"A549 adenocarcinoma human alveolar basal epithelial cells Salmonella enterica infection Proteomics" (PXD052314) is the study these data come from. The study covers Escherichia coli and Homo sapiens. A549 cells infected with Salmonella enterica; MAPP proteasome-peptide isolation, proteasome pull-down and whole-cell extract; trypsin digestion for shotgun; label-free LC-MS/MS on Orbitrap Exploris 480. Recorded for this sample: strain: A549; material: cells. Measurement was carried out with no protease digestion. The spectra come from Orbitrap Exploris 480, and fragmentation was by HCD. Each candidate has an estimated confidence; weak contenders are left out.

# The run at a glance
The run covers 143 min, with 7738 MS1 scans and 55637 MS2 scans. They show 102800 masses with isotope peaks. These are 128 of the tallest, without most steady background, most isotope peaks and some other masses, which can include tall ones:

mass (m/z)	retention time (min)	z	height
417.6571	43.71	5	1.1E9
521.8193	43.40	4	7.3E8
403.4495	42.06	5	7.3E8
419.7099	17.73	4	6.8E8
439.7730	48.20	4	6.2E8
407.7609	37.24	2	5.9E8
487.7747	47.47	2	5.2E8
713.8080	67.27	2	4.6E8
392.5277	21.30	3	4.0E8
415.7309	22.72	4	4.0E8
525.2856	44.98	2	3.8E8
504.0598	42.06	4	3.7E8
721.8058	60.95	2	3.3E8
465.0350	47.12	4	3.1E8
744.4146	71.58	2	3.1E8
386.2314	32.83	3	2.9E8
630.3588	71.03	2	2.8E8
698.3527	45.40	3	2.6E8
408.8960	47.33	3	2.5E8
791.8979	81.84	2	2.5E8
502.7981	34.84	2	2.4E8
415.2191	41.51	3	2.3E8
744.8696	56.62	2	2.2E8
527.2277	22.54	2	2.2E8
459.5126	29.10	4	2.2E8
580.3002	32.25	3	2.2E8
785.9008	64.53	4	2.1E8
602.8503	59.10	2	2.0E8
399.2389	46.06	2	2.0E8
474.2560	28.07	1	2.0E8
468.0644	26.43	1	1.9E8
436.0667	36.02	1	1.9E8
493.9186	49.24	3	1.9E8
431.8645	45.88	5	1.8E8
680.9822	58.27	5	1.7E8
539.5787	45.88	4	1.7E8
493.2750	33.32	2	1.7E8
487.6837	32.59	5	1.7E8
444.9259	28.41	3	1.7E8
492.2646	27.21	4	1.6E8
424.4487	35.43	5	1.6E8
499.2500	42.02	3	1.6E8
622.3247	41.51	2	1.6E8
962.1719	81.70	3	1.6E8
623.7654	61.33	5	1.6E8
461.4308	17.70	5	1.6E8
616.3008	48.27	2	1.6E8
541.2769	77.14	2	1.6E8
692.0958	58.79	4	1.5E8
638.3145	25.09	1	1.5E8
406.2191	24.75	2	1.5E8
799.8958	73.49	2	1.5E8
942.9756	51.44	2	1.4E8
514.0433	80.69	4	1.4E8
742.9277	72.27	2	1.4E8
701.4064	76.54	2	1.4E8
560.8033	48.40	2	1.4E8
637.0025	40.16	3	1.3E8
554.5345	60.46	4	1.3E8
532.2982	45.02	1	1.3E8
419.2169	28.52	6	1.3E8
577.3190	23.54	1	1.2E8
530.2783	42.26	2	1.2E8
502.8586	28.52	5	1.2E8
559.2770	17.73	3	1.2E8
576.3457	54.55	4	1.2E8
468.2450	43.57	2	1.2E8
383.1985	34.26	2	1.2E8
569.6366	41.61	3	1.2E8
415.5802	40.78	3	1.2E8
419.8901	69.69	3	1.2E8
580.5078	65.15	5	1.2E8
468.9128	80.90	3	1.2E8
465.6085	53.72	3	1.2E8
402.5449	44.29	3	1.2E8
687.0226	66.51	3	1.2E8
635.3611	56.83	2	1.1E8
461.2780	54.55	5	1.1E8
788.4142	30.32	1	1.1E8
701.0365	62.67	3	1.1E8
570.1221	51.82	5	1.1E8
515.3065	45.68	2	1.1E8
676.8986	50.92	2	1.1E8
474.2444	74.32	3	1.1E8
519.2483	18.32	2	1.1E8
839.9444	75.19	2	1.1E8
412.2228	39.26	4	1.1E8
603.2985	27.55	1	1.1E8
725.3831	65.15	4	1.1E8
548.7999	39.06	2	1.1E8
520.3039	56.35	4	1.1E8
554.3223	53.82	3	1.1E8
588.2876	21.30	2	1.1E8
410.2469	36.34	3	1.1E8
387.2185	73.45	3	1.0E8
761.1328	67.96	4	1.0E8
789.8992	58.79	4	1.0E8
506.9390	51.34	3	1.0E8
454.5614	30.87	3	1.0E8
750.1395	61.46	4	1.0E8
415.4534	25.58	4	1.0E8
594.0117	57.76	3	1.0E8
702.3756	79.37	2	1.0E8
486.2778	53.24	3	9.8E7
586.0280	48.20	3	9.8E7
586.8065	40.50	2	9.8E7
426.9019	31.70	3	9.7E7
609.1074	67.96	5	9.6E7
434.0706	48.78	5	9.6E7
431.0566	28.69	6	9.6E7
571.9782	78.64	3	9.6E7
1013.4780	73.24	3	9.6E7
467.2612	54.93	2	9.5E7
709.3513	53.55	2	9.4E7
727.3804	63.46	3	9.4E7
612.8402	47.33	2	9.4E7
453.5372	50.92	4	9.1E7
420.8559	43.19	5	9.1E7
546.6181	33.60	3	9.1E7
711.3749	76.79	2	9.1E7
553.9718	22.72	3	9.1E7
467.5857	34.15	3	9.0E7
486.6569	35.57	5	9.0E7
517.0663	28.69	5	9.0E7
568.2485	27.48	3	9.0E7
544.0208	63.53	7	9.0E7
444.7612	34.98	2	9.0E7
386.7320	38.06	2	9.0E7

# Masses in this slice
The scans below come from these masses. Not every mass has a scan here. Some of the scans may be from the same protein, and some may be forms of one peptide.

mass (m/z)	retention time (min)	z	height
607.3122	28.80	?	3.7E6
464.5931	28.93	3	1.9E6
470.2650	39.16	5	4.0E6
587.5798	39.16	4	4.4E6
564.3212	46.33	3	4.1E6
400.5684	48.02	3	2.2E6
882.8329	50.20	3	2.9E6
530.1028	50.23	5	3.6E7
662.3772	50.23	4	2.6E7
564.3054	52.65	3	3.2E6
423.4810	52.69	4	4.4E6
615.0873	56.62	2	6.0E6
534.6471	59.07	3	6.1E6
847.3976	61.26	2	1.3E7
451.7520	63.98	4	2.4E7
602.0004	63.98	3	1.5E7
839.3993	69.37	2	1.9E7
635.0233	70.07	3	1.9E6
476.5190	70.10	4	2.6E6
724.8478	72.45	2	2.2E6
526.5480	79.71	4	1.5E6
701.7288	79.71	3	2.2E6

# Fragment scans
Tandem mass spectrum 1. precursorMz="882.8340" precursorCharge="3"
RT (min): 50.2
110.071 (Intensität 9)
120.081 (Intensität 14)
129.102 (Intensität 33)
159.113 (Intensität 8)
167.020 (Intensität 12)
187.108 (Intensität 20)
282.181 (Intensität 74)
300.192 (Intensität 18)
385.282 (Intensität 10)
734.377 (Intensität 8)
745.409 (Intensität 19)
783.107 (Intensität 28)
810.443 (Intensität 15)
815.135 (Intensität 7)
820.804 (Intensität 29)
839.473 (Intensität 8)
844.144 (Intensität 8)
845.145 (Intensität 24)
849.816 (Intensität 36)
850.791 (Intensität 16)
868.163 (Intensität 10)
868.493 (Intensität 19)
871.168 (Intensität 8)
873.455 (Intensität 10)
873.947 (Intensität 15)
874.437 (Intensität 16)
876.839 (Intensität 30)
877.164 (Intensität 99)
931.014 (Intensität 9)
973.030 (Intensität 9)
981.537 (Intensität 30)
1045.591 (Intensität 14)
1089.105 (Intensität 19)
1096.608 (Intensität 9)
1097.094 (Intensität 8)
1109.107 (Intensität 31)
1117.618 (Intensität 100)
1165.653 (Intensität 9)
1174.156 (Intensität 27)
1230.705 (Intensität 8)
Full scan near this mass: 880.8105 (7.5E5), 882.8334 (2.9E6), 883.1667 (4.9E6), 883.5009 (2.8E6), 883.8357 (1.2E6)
Ions assigned: 810.443: y14 2+; 931.014: y16 2+ +QI; 981.537: y17 2+ +T; 1045.591: y18 2+ +K; 1089.105: y19 2+ +S; 1117.618: y20 2+ +G; 1174.156: y21 2+ +I; 783.107: y21 3+; 1230.705: y22 2+ +L; 820.804: y22 3+; 849.816: y23 3+ +S; 187.108: b2 +VS; 300.192: b3 +L; 973.030: y17-NH3 2+; 1109.107: y20-NH3 2+; 1165.653: y21-NH3 2+; 282.181: b3-H2O; 159.113: a2; 876.839: precursor-H2O 3+; 877.164: precursor-NH3 3+
Proposed peptides:
- VSLIGSKTQIPTQRYGRRPYGVGL: 90%
Source protein: Proteasome subunit alpha type-1 (PSMA1, P25786)

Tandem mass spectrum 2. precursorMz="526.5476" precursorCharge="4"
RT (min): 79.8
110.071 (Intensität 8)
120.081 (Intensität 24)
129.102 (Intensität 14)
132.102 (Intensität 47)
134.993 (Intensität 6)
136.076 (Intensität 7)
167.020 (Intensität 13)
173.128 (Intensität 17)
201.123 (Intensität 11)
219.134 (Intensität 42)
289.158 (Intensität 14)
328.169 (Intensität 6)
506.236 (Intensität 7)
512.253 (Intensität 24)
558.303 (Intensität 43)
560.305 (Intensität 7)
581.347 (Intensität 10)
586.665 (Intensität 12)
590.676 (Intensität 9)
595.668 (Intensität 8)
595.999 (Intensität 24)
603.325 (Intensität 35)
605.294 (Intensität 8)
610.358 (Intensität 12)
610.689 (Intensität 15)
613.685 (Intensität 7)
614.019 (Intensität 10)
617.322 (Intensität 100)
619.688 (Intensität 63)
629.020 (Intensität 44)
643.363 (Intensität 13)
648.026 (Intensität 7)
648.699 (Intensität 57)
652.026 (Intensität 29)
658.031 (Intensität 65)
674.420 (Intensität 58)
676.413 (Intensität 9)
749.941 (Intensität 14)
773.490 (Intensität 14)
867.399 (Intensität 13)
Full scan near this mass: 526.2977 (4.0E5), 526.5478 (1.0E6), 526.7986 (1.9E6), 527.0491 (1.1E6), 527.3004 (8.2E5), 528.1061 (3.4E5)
Ions assigned: 132.102: y1 +L; 219.134: y2 +S; 674.420: y6; 773.490: y7 +V; 676.413: y12 2+; 749.941: y13 2+ +F; 506.236: b4; 867.399: b7 +VFD; 512.253: b8 2+ +R; 617.322: b10 2+ +PL; 558.303: b14 3+; 595.999: b15 3+ +L; 629.020: b16 3+ +V; 658.031: b17 3+ +S; 201.123: y2-H2O; 120.081: Imm-F
Proposed peptides:
- DSRFVFDRPLPVSRLVSL: 99%
Source protein: Proteasome subunit alpha type-1 (PSMA1, P25786)

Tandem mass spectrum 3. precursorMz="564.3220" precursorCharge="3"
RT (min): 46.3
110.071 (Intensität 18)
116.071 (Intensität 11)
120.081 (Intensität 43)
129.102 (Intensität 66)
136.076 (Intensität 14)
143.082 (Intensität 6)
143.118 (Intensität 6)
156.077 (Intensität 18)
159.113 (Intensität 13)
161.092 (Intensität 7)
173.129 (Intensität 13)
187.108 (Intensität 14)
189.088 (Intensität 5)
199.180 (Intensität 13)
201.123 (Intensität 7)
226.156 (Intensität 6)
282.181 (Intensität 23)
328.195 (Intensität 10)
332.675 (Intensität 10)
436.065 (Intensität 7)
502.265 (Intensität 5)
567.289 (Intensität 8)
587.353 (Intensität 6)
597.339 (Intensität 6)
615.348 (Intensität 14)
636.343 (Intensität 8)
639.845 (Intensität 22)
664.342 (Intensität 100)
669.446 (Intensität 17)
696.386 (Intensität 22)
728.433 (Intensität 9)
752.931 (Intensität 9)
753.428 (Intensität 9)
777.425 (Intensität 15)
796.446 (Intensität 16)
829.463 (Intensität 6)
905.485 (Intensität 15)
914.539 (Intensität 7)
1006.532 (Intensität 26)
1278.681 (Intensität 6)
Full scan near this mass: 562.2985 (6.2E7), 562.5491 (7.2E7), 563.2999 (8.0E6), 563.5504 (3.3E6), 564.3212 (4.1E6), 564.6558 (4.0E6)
Against scan 1, the neutral mass is about 955.54 Da lighter. The peaks in common include that scan's b2. Moved by the same mass, divided by the ion's charge: that scan's y14 2+ to 332.675 (y5 2+ here), y20 2+ to 639.845 (y11 2+ here), y21 2+ to 696.386 (y12 2+ here), y22 2+ to 752.931 (y13 2+ here).
Ions assigned: 567.289: y4; 664.342: y5 +P; 332.675: y5 2+; 777.425: y6 +I; 905.485: y7 +Q; 1006.532: y8 +T; 1278.681: y11 +GSK; 639.845: y11 2+; 696.386: y12 2+ +I; 752.931: y13 2+ +L; 796.446: y14 2+ +S; 187.108: b2 +VS; 914.539: b9; 282.181: b3-H2O; 159.113: a2; 173.129: SL-CO internal; 201.123: SL internal; 136.076: Imm-Y; 753.428: y13 2+ M+1
Proposed peptides:
- VSLIGSKTQIPTQRY: 99%
Source protein: Proteasome subunit alpha type-1 (PSMA1, P25786)

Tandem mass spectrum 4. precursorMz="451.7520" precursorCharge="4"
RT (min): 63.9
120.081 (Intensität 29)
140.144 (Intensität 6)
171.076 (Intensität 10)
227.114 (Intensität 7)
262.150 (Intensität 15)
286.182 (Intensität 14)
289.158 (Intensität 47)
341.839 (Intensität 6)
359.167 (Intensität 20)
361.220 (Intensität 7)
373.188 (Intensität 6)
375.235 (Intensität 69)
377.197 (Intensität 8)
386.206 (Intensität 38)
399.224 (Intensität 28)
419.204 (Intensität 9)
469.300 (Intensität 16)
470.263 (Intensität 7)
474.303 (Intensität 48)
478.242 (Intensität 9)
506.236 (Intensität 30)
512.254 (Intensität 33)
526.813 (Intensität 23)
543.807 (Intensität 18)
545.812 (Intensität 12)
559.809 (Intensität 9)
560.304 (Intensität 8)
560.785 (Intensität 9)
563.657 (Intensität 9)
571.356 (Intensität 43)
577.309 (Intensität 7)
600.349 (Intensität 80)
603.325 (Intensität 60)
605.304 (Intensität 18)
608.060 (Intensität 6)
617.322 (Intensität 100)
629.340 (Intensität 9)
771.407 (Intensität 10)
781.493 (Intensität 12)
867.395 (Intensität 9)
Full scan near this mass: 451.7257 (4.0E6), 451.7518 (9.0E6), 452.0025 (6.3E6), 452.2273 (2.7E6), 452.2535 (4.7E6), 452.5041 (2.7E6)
Compared with scan 2, the neutral mass is about 299.18 Da lighter. Shared peaks include that scan's b4, b7, b8 2+ and b10 2+. Shifted by that mass, divided by the ion's charge: scan 2's y6 to 375.235 (y3 here), y7 to 474.303 (y4 here), y12 2+ to 526.813 (y9 2+ here), y13 2+ to 600.349 (y10 2+ here).
Ions assigned: 375.235: y3 +SRL; 474.303: y4 +V; 571.356: y5 +P; 286.182: y5 2+; 781.493: y7 +PL; 469.300: y8 2+ +R; 526.813: y9 2+ +D; 600.349: y10 2+ +F; 563.657: y14 3+; 359.167: b3 +DSR; 506.236: b4 +F; 605.304: b5 +V; 867.395: b7 +FD; 512.254: b8 2+ +R; 341.839: b8 3+; 560.785: b9 2+ +P; 617.322: b10 2+ +L; 478.242: a4; 577.309: a5; 419.204: FDR internal; 120.081: Imm-F
Proposed peptides:
- DSRFVFDRPLPVSRL: 99%
Source protein: Proteasome subunit alpha type-1 (PSMA1, P25786)

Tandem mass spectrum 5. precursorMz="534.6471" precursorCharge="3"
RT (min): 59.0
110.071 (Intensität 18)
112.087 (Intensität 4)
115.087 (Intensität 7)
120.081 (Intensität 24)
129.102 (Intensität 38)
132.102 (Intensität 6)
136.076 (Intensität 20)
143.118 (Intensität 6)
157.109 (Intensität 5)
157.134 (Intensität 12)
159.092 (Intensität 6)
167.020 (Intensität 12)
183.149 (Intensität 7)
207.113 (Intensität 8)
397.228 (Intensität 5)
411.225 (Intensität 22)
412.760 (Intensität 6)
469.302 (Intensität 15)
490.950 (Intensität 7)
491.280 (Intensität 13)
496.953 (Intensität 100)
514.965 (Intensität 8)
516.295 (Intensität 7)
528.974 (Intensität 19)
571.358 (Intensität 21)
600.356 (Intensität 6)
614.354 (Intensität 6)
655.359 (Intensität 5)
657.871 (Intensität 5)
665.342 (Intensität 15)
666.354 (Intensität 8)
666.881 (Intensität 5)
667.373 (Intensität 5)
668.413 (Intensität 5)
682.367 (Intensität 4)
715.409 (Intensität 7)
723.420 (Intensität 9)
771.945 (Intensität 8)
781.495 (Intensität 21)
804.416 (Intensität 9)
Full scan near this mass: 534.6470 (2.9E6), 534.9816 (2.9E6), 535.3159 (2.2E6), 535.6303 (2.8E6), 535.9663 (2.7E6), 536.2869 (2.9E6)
Against scan 4, this peptide measures about 202.06 Da lighter. Recurring here: scan 4's y5, y7, y8 2+ and y10 2+. Shifted by that mass, divided by the ion's charge: that scan's b7 to 665.342 (b5 here), b8 2+ to 411.225 (b6 2+ here), b10 2+ to 516.295 (b8 2+ here).
Ions assigned: 132.102: y1 +L; 571.358: y5; 781.495: y7 +PL; 469.302: y8 2+ +R; 600.356: y10 2+ +FD; 723.420: y12 2+ +FV; 665.342: b5; 411.225: b6 2+ +R; 516.295: b8 2+ +PL; 614.354: b10 2+ +PV; 657.871: b11 2+ +S; 804.416: b6-NH3; 528.974: precursor-NH3 3+; 112.087: Imm-R-NH3; 120.081: Imm-F
Proposed peptides:
- RFVFDRPLPVSRL: 99%
Source protein: Proteasome subunit alpha type-1 (PSMA1, P25786)

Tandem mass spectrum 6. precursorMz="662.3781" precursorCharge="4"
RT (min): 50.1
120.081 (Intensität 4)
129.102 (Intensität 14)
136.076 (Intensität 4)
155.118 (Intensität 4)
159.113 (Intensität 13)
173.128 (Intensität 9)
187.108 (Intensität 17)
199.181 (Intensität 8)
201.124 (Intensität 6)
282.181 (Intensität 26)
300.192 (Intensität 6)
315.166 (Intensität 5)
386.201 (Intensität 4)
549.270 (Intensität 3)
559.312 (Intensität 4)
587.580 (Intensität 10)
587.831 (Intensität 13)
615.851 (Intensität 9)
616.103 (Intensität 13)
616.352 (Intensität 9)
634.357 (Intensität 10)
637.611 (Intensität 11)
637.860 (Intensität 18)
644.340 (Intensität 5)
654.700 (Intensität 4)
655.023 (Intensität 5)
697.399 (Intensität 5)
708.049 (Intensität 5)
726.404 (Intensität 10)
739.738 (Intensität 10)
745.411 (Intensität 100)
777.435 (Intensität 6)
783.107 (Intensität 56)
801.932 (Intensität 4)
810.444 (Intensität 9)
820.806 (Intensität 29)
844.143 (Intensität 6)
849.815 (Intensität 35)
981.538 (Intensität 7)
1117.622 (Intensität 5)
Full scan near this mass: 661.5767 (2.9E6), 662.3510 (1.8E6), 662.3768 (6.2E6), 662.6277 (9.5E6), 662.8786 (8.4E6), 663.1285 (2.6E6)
The same neutral mass as scan 1, in a different charge state and at about the same time. Shared peaks include that scan's b2, b3, y14 2+, y17 2+, y20 2+, y21 3+, y22 3+ and y23 3+.
Ions assigned: 810.444: y14 2+; 981.538: y17 2+ +TQI; 654.700: y17 3+; 697.399: y18 3+ +K; 726.404: y19 3+ +S; 1117.622: y20 2+ +G; 745.411: y20 3+; 783.107: y21 3+ +I; 587.580: y21 4+; 820.806: y22 3+ +L; 615.851: y22 4+; 849.815: y23 3+ +S; 637.611: y23 4+; 187.108: b2 +VS; 300.192: b3 +L; 801.932: y14-NH3 2+; 282.181: b3-H2O; 159.113: a2; 173.128: SL-CO internal; 201.124: SL internal; 136.076: Imm-Y; 587.831: y21 4+ M+1; 616.103: y22 4+ M+1; 616.352: y22 4+ M+2; 637.860: y23 4+ M+1
Proposed peptides:
- VSLIGSKTQIPTQRYGRRPYGVGL: 90%
Source protein: Proteasome subunit alpha type-1 (PSMA1, P25786)

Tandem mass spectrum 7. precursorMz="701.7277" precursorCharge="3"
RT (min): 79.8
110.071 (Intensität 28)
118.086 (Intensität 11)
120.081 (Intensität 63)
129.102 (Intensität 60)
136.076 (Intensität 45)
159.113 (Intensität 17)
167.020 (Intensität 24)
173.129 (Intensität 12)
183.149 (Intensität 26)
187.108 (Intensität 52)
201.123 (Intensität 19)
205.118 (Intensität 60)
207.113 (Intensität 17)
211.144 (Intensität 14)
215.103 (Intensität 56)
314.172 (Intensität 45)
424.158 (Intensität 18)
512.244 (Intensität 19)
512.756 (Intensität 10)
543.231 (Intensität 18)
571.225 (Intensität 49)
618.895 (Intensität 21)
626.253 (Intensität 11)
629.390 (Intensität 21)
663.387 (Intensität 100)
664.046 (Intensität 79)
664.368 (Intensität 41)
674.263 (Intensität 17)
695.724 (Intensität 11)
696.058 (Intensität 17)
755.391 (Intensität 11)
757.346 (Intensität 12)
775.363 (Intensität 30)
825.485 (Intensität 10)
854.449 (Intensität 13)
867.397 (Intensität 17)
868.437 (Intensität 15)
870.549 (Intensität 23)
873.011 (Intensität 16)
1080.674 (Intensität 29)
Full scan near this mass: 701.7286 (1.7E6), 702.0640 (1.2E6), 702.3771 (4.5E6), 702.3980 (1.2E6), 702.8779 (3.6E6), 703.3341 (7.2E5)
Against scan 4, the neutral mass is about 299.18 Da heavier. Recurring here: scan 4's b7 and b8 2+. Shifted by that mass, divided by the ion's charge: scan 4's y5 to 870.549 (y8 here), y7 to 1080.674 (y10 here), y8 2+ to 618.895 (y11 2+ here), y14 3+ to 663.387 (y17 3+ here).
Ions assigned: 870.549: y8; 1080.674: y10 +PL; 618.895: y11 2+ +R; 873.011: y15 2+; 663.387: y17 3+ +SR; 867.397: b7; 512.244: b8 2+ +R; 201.123: y2-H2O; 695.724: precursor-H2O 3+; 696.058: precursor-NH3 3+; 120.081: Imm-F
Proposed peptides:
- DSRFVFDRPLPVSRLVSL: 60%
Source protein: Proteasome subunit alpha type-1 (PSMA1, P25786), if the peptide is right

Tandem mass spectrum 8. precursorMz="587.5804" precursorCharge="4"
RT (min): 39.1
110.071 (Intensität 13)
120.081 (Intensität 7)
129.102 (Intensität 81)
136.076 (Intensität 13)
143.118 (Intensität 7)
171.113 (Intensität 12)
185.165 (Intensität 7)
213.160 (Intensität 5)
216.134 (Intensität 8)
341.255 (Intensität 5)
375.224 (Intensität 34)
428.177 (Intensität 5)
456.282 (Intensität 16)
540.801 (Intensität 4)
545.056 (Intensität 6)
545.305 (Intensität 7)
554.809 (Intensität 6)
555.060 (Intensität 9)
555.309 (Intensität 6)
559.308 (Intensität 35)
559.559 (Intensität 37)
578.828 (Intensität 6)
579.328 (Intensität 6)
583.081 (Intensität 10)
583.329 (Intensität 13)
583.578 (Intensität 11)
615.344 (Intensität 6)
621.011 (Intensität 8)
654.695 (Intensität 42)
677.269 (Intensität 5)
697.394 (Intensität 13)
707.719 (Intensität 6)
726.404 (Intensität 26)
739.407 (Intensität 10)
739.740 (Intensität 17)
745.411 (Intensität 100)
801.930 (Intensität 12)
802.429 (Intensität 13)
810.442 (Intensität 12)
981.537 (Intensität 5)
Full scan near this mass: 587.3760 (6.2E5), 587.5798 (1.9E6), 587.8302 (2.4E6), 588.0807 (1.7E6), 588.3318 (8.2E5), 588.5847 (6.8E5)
Against scan 6, this peptide measures about 299.19 Da lighter. Recurring here: scan 6's y14 2+, y17 2+, y17 3+, y18 3+, y19 3+ and y20 3+.
Ions assigned: 810.442: y14 2+; 621.011: y16 3+ +QI; 981.537: y17 2+ +T; 654.695: y17 3+; 697.394: y18 3+ +K; 726.404: y19 3+ +S; 545.056: y19 4+; 745.411: y20 3+ +G; 559.308: y20 4+; 171.113: b2 +IG; 615.344: b6; 739.407: b20 3+; 801.930: y14-NH3 2+; 143.118: a2; 583.081: precursor-H2O 4+; 583.329: precursor-NH3 4+; 216.134: SK internal; 136.076: Imm-Y; 545.305: y19 4+ M+1; 559.559: y20 4+ M+1; 583.578: precursor-NH3 4+ M+1; 739.740: b20 3+ M+1; 802.429: y14-NH3 2+ M+1
Proposed peptides:
- IGSKTQIPTQRYGRRPYGVGL: 90%
Source protein: Proteasome subunit alpha type-1 (PSMA1, P25786)

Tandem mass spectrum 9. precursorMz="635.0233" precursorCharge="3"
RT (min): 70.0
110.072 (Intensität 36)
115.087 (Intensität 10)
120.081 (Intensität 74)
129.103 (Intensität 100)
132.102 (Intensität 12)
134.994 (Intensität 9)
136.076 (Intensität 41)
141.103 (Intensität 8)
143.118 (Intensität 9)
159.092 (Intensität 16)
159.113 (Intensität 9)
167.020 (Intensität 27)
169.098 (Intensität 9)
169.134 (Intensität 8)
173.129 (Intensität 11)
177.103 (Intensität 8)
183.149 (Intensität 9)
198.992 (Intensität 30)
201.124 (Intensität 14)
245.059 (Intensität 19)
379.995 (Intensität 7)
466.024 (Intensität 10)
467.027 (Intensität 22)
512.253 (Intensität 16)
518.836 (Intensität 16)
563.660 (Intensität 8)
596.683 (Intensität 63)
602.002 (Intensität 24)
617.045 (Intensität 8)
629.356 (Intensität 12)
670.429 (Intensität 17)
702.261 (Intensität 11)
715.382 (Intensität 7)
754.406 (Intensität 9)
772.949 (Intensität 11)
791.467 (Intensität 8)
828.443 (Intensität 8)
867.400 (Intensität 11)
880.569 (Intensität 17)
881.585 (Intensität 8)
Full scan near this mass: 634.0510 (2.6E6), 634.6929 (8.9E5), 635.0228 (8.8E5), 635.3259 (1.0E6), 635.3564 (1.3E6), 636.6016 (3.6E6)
Relative to scan 4, the neutral mass is about 99.07 Da heavier. The peaks in common include scan 4's b7 and b8 2+. Moved by the same mass, divided by the ion's charge: that scan's y5 to 670.429 (y6 here), y7 to 880.569 (y8 here), y8 2+ to 518.836 (y9 2+ here), y14 3+ to 596.683 (y15 3+ here).
Ions assigned: 670.429: y6; 880.569: y8 +PL; 518.836: y9 2+ +R; 772.949: y13 2+; 596.683: y15 3+ +SR; 867.400: b7; 512.253: b8 2+ +R; 715.382: b12 2+; 828.443: b14-NH3 2+; 629.356: precursor-NH3 3+; 120.081: Imm-F
Proposed peptides:
- DSRFVFDRPLPVSRLV: 90%
Source protein: Proteasome subunit alpha type-1 (PSMA1, P25786)

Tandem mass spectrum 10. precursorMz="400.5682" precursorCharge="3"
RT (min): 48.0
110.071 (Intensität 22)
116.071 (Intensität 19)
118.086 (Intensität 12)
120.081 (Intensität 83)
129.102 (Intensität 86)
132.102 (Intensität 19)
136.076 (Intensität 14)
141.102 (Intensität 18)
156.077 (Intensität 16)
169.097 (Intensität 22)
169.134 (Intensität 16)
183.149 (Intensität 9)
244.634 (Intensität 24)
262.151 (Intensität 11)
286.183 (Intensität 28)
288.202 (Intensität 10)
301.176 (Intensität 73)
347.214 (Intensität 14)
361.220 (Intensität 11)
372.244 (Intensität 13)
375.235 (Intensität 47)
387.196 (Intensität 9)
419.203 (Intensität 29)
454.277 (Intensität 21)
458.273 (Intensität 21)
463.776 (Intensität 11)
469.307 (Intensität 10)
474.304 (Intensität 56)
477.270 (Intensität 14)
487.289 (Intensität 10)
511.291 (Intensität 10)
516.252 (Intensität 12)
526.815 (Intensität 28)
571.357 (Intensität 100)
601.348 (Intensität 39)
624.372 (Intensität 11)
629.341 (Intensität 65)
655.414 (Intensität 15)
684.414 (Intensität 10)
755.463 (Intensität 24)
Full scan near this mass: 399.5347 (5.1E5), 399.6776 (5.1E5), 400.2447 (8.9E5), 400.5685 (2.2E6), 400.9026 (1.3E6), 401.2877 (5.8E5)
Relative to scan 4, this peptide measures about 604.30 Da lighter. Recurring here: that scan's y3, y4, y5, y5 2+ and y9 2+.
Ions assigned: 132.102: y1 +L; 288.202: y2 +R; 375.235: y3 +S; 474.304: y4 +V; 571.357: y5 +P; 286.183: y5 2+; 526.815: y9 2+; 419.203: b3 +FDR; 516.252: b4 +P; 629.341: b5 +L; 601.348: a5; 120.081: Imm-F
Proposed peptides:
- FDRPLPVSRL: 99%
Source protein: Proteasome subunit alpha type-1 (PSMA1, P25786)

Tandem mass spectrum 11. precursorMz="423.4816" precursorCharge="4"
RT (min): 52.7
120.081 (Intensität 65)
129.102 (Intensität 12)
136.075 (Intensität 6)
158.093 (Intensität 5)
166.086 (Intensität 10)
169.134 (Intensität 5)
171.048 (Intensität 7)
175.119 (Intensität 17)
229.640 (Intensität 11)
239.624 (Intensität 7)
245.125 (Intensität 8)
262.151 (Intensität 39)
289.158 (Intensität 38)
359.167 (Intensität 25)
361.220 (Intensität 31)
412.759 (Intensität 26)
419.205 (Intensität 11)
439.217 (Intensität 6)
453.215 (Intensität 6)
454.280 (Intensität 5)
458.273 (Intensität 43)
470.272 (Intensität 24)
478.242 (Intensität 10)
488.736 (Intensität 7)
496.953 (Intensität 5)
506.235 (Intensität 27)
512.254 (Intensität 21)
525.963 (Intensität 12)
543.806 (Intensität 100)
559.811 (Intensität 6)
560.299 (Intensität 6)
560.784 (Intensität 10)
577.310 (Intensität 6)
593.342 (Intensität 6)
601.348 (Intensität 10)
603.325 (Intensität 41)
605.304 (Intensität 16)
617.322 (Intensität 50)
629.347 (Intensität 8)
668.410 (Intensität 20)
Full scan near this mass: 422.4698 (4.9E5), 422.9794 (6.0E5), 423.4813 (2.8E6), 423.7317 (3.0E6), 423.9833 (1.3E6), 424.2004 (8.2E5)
Relative to scan 4, the neutral mass is about 113.08 Da lighter. The peaks in common include scan 4's b3, b4, b5, b8 2+, b9 2+ and b10 2+. Shifted by that mass, divided by the ion's charge: that scan's y3 to 262.151 (y2 here), y4 to 361.220 (y3 here), y5 to 458.273 (y4 here), y5 2+ to 229.640 (y4 2+ here), y7 to 668.410 (y6 here).
Ions assigned: 175.119: y1 +R; 262.151: y2 +S; 361.220: y3 +V; 458.273: y4 +P; 229.640: y4 2+; 668.410: y6 +PL; 412.759: y7 2+ +R; 470.272: y8 2+ +D; 543.806: y9 2+ +F; 593.342: y10 2+ +V; 496.953: y12 3+ +RF; 525.963: y13 3+ +S; 359.167: b3 +DSR; 506.235: b4 +F; 605.304: b5 +V; 512.254: b8 2+ +FDR; 560.784: b9 2+ +P; 617.322: b10 2+ +L; 158.093: y1-NH3; 245.125: y2-NH3; 478.242: a4; 577.310: a5; 419.205: FDR internal; 120.081: Imm-F
Proposed peptides:
- DSRFVFDRPLPVSR: 99%
Source protein: Proteasome subunit alpha type-1 (PSMA1, P25786)

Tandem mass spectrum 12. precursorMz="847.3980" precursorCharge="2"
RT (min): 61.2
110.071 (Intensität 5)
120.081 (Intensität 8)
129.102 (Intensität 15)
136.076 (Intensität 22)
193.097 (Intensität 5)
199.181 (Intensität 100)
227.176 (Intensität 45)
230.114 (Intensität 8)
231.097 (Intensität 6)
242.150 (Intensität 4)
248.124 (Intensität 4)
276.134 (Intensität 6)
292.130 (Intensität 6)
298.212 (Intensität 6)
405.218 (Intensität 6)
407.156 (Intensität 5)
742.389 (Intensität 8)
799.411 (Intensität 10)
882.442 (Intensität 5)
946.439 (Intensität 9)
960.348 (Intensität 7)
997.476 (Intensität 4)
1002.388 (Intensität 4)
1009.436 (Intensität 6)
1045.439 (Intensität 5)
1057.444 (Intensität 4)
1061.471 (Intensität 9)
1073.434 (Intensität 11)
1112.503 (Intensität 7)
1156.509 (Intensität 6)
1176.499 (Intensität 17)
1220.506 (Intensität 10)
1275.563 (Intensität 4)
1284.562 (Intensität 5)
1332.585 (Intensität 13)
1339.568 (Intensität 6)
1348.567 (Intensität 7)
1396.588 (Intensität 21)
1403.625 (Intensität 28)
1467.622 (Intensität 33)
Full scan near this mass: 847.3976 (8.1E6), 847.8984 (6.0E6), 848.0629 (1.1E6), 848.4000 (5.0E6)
Ions assigned: 248.124: y2 +QT; 742.389: y6; 799.411: y7 +G; 946.439: y8 +M(ox); 1061.471: y9 +D; 1176.499: y10 +D; 1339.568: y11 +Y; 1396.588: y12 +G; 1467.622: y13 +A; 227.176: b2 +LI; 298.212: b3 +A; 230.114: y2-H2O; 231.097: y2-NH3; 882.442: y8-CH4SO; 997.476: y9-CH4SO; 1112.503: y10-CH4SO; 1275.563: y11-CH4SO; 1332.585: y12-CH4SO; 1403.625: y13-CH4SO; 199.181: a2; 242.150: IAG internal; 276.134: FQ internal; 292.130: AGY internal; 407.156: AGYD internal; 110.071: Imm-H; 120.081: Imm-F; 136.076: Imm-Y
Proposed peptides:
- LIAGYDDM(ox)GPHIFQT: 99%
Source protein: Proteasome subunit alpha type-1 (PSMA1, P25786)

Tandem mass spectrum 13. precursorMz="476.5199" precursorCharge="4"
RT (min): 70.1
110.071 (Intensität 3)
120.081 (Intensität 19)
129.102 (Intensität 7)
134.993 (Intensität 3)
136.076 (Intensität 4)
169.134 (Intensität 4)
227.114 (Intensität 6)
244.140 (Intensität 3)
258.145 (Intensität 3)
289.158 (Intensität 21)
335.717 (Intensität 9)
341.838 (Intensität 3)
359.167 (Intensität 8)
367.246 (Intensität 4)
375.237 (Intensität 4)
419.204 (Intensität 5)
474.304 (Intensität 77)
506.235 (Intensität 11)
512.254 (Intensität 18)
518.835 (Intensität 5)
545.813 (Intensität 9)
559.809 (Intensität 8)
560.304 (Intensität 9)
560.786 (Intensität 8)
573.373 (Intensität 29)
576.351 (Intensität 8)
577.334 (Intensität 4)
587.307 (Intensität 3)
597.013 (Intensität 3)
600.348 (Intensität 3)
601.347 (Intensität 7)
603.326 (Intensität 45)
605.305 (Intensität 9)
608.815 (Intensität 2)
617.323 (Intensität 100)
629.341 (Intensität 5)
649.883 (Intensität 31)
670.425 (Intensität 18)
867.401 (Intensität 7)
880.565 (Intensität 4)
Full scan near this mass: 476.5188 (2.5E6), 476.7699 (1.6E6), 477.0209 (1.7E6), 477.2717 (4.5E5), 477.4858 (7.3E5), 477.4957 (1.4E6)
Same neutral mass as scan 9, in a different charge state and at about the same time. Recurring here: that scan's b7, b8 2+, y6, y8 and y9 2+.
Ions assigned: 474.304: y4; 573.373: y5 +V; 670.425: y6 +P; 335.717: y6 2+; 880.565: y8 +PL; 518.835: y9 2+ +R; 576.351: y10 2+ +D; 649.883: y11 2+ +F; 359.167: b3 +DSR; 506.235: b4 +F; 605.305: b5 +V; 867.401: b7 +FD; 512.254: b8 2+ +R; 341.838: b8 3+; 560.786: b9 2+ +P; 617.323: b10 2+ +L; 608.815: b10-NH3 2+; 244.140: SR internal; 367.246: RPL internal; 419.204: FDR internal; 120.081: Imm-F
Proposed peptides:
- DSRFVFDRPLPVSRLV: 99%
Source protein: Proteasome subunit alpha type-1 (PSMA1, P25786)

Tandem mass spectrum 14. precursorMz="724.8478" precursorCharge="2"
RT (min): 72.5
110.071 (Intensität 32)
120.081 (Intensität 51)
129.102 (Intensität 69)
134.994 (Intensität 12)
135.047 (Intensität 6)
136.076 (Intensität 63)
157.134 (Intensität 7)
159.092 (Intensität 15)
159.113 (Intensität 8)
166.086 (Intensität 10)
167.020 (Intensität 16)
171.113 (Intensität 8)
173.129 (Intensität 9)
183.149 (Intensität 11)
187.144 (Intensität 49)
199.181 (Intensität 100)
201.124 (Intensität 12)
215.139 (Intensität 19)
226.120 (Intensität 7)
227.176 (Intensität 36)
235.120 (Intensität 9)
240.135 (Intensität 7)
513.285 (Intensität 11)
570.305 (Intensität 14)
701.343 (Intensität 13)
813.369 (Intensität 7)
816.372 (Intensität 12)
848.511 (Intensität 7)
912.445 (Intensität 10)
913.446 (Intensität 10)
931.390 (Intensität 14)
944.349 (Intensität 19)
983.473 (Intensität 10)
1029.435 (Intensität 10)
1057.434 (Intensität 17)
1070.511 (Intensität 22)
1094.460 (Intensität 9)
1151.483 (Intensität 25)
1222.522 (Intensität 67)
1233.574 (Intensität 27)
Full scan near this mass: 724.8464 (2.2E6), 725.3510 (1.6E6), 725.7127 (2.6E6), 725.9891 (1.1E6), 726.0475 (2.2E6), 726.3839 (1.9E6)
Compared with scan 12, this peptide measures about 245.10 Da lighter. Shared peaks include scan 12's b2. Moved by the same mass: that scan's y8 to 701.343 (y6 here), y9 to 816.372 (y7 here), y11 to 1094.460 (y9 here), y12 to 1151.483 (y10 here), y13 to 1222.522 (y11 here).
Ions assigned: 166.086: y1 +F; 513.285: y4 +PHI; 570.305: y5 +G; 701.343: y6 +M; 816.372: y7 +D; 1094.460: y9 +YD; 1151.483: y10 +G; 1222.522: y11 +A; 227.176: b2 +LI; 199.181: a2; 235.120: PH internal; 110.071: Imm-H; 120.081: Imm-F; 136.076: Imm-Y
Proposed peptides:
- LIAGYDDMGPHIF: 99%
Source protein: Proteasome subunit alpha type-1 (PSMA1, P25786)
Likely co-fragmented peptide: TLYSAVRPFGCSF, 2+, precursor 724.36. Ions: 215.139: b2; 813.369: y7; 912.445: y8; 983.473: y9; 1070.511: y10; 1233.574: y11

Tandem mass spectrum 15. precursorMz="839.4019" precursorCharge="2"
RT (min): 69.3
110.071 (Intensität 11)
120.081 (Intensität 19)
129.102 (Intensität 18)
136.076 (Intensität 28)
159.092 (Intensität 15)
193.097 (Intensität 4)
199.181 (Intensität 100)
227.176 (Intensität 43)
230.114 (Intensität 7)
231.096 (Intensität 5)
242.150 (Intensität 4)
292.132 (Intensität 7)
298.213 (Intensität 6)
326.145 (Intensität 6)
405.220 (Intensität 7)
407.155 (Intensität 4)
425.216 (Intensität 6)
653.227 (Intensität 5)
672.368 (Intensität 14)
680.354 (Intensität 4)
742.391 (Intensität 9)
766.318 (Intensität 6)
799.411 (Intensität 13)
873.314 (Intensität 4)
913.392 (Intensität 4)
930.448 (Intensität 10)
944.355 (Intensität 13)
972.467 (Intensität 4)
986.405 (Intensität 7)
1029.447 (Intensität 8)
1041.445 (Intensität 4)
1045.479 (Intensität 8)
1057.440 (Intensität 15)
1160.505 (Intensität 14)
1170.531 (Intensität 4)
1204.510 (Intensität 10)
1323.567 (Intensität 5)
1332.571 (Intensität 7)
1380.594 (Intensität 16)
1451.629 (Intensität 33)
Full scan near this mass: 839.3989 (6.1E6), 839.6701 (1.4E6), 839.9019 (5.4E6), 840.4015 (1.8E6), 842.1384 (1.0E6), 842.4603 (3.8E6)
Compared with scan 12, this peptide measures about 15.99 Da lighter. Shared peaks include that scan's b2, b3, y6 and y7. Moved by the same mass: that scan's y8 to 930.448, y9 to 1045.479, y10 to 1160.505, y11 to 1323.567, y12 to 1380.594.
Ions assigned: 742.391: y6; 799.411: y7 +G; 930.448: y8 +M; 1045.479: y9 +D; 1160.505: y10 +D; 1323.567: y11 +Y; 1380.594: y12 +G; 1451.629: y13 +A; 227.176: b2 +LI; 298.213: b3 +A; 1170.531: b11; 230.114: y2-H2O; 231.096: y2-NH3; 199.181: a2; 242.150: IAG internal; 292.132: AGY internal; 407.155: AGYD internal; 110.071: Imm-H; 120.081: Imm-F; 136.076: Imm-Y
Proposed peptides:
- LIAGYDDMGPHIFQT: 99%
Source protein: Proteasome subunit alpha type-1 (PSMA1, P25786)

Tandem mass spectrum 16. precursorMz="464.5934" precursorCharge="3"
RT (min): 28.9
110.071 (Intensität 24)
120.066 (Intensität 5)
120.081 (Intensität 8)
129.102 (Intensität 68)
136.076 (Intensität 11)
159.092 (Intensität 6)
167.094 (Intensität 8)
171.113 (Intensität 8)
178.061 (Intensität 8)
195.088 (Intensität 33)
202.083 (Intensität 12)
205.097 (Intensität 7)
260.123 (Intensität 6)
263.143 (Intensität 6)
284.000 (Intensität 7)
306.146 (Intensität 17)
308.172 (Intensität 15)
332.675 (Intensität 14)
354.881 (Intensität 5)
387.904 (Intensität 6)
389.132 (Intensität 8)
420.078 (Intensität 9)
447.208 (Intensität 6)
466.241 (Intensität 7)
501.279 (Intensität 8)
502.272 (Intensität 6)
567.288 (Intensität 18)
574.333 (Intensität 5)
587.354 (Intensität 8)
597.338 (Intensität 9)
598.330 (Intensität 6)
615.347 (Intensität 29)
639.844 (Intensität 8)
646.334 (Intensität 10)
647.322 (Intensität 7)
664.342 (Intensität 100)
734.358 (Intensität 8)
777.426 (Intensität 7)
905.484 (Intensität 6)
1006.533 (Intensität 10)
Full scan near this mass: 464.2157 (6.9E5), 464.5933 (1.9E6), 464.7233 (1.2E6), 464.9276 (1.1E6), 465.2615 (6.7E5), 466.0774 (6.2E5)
Against scan 3, the neutral mass is about 299.19 Da lighter. Recurring here: that scan's y4, y5, y5 2+, y6, y7, y8 and y11 2+. Shifted by that mass: scan 3's b9 to 615.347 (b6 here).
Ions assigned: 466.241: y3 +QRY; 567.288: y4 +T; 664.342: y5 +P; 332.675: y5 2+; 777.426: y6 +I; 905.484: y7 +Q; 1006.533: y8 +T; 639.844: y11 2+ +GSK; 171.113: b2 +IG; 615.347: b6; 646.334: y5-H2O; 597.338: b6-H2O; 587.354: a6; 136.076: Imm-Y
Proposed peptides:
- IGSKTQIPTQRY: 99%
Source protein: Proteasome subunit alpha type-1 (PSMA1, P25786)

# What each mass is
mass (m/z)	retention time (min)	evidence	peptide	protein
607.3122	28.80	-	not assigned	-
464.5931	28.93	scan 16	IGSKTQIPTQRY	PSMA1
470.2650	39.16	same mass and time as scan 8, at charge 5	IGSKTQIPTQRYGRRPYGVGL	PSMA1
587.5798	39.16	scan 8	IGSKTQIPTQRYGRRPYGVGL	PSMA1
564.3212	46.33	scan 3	VSLIGSKTQIPTQRY	PSMA1
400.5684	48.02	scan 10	FDRPLPVSRL	PSMA1
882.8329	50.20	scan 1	VSLIGSKTQIPTQRYGRRPYGVGL	PSMA1
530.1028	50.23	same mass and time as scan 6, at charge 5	VSLIGSKTQIPTQRYGRRPYGVGL	PSMA1
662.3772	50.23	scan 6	VSLIGSKTQIPTQRYGRRPYGVGL	PSMA1
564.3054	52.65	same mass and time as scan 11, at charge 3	DSRFVFDRPLPVSR	PSMA1
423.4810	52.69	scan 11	DSRFVFDRPLPVSR	PSMA1
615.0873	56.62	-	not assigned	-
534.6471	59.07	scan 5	RFVFDRPLPVSRL	PSMA1
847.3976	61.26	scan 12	LIAGYDDM(ox)GPHIFQT	PSMA1
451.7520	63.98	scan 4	DSRFVFDRPLPVSRL	PSMA1
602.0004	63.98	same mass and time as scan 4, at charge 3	DSRFVFDRPLPVSRL	PSMA1
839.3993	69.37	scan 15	LIAGYDDMGPHIFQT	PSMA1
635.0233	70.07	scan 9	DSRFVFDRPLPVSRLV	PSMA1
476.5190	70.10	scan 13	DSRFVFDRPLPVSRLV	PSMA1
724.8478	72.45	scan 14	LIAGYDDMGPHIF	PSMA1
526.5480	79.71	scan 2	DSRFVFDRPLPVSRLVSL	PSMA1
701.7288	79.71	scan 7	DSRFVFDRPLPVSRLVSL (uncertain)	PSMA1, if the peptide is right

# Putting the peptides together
- Scans 1, 2, 3, 4, 5, 6, 8, 9, 10, 11, 12, 13, 14, 15 and 16: 12 peptides of Proteasome subunit alpha type-1 (PSMA1, P25786). These scans cover residues 94-147 of its 263 residues. Scan 7 may belong here too.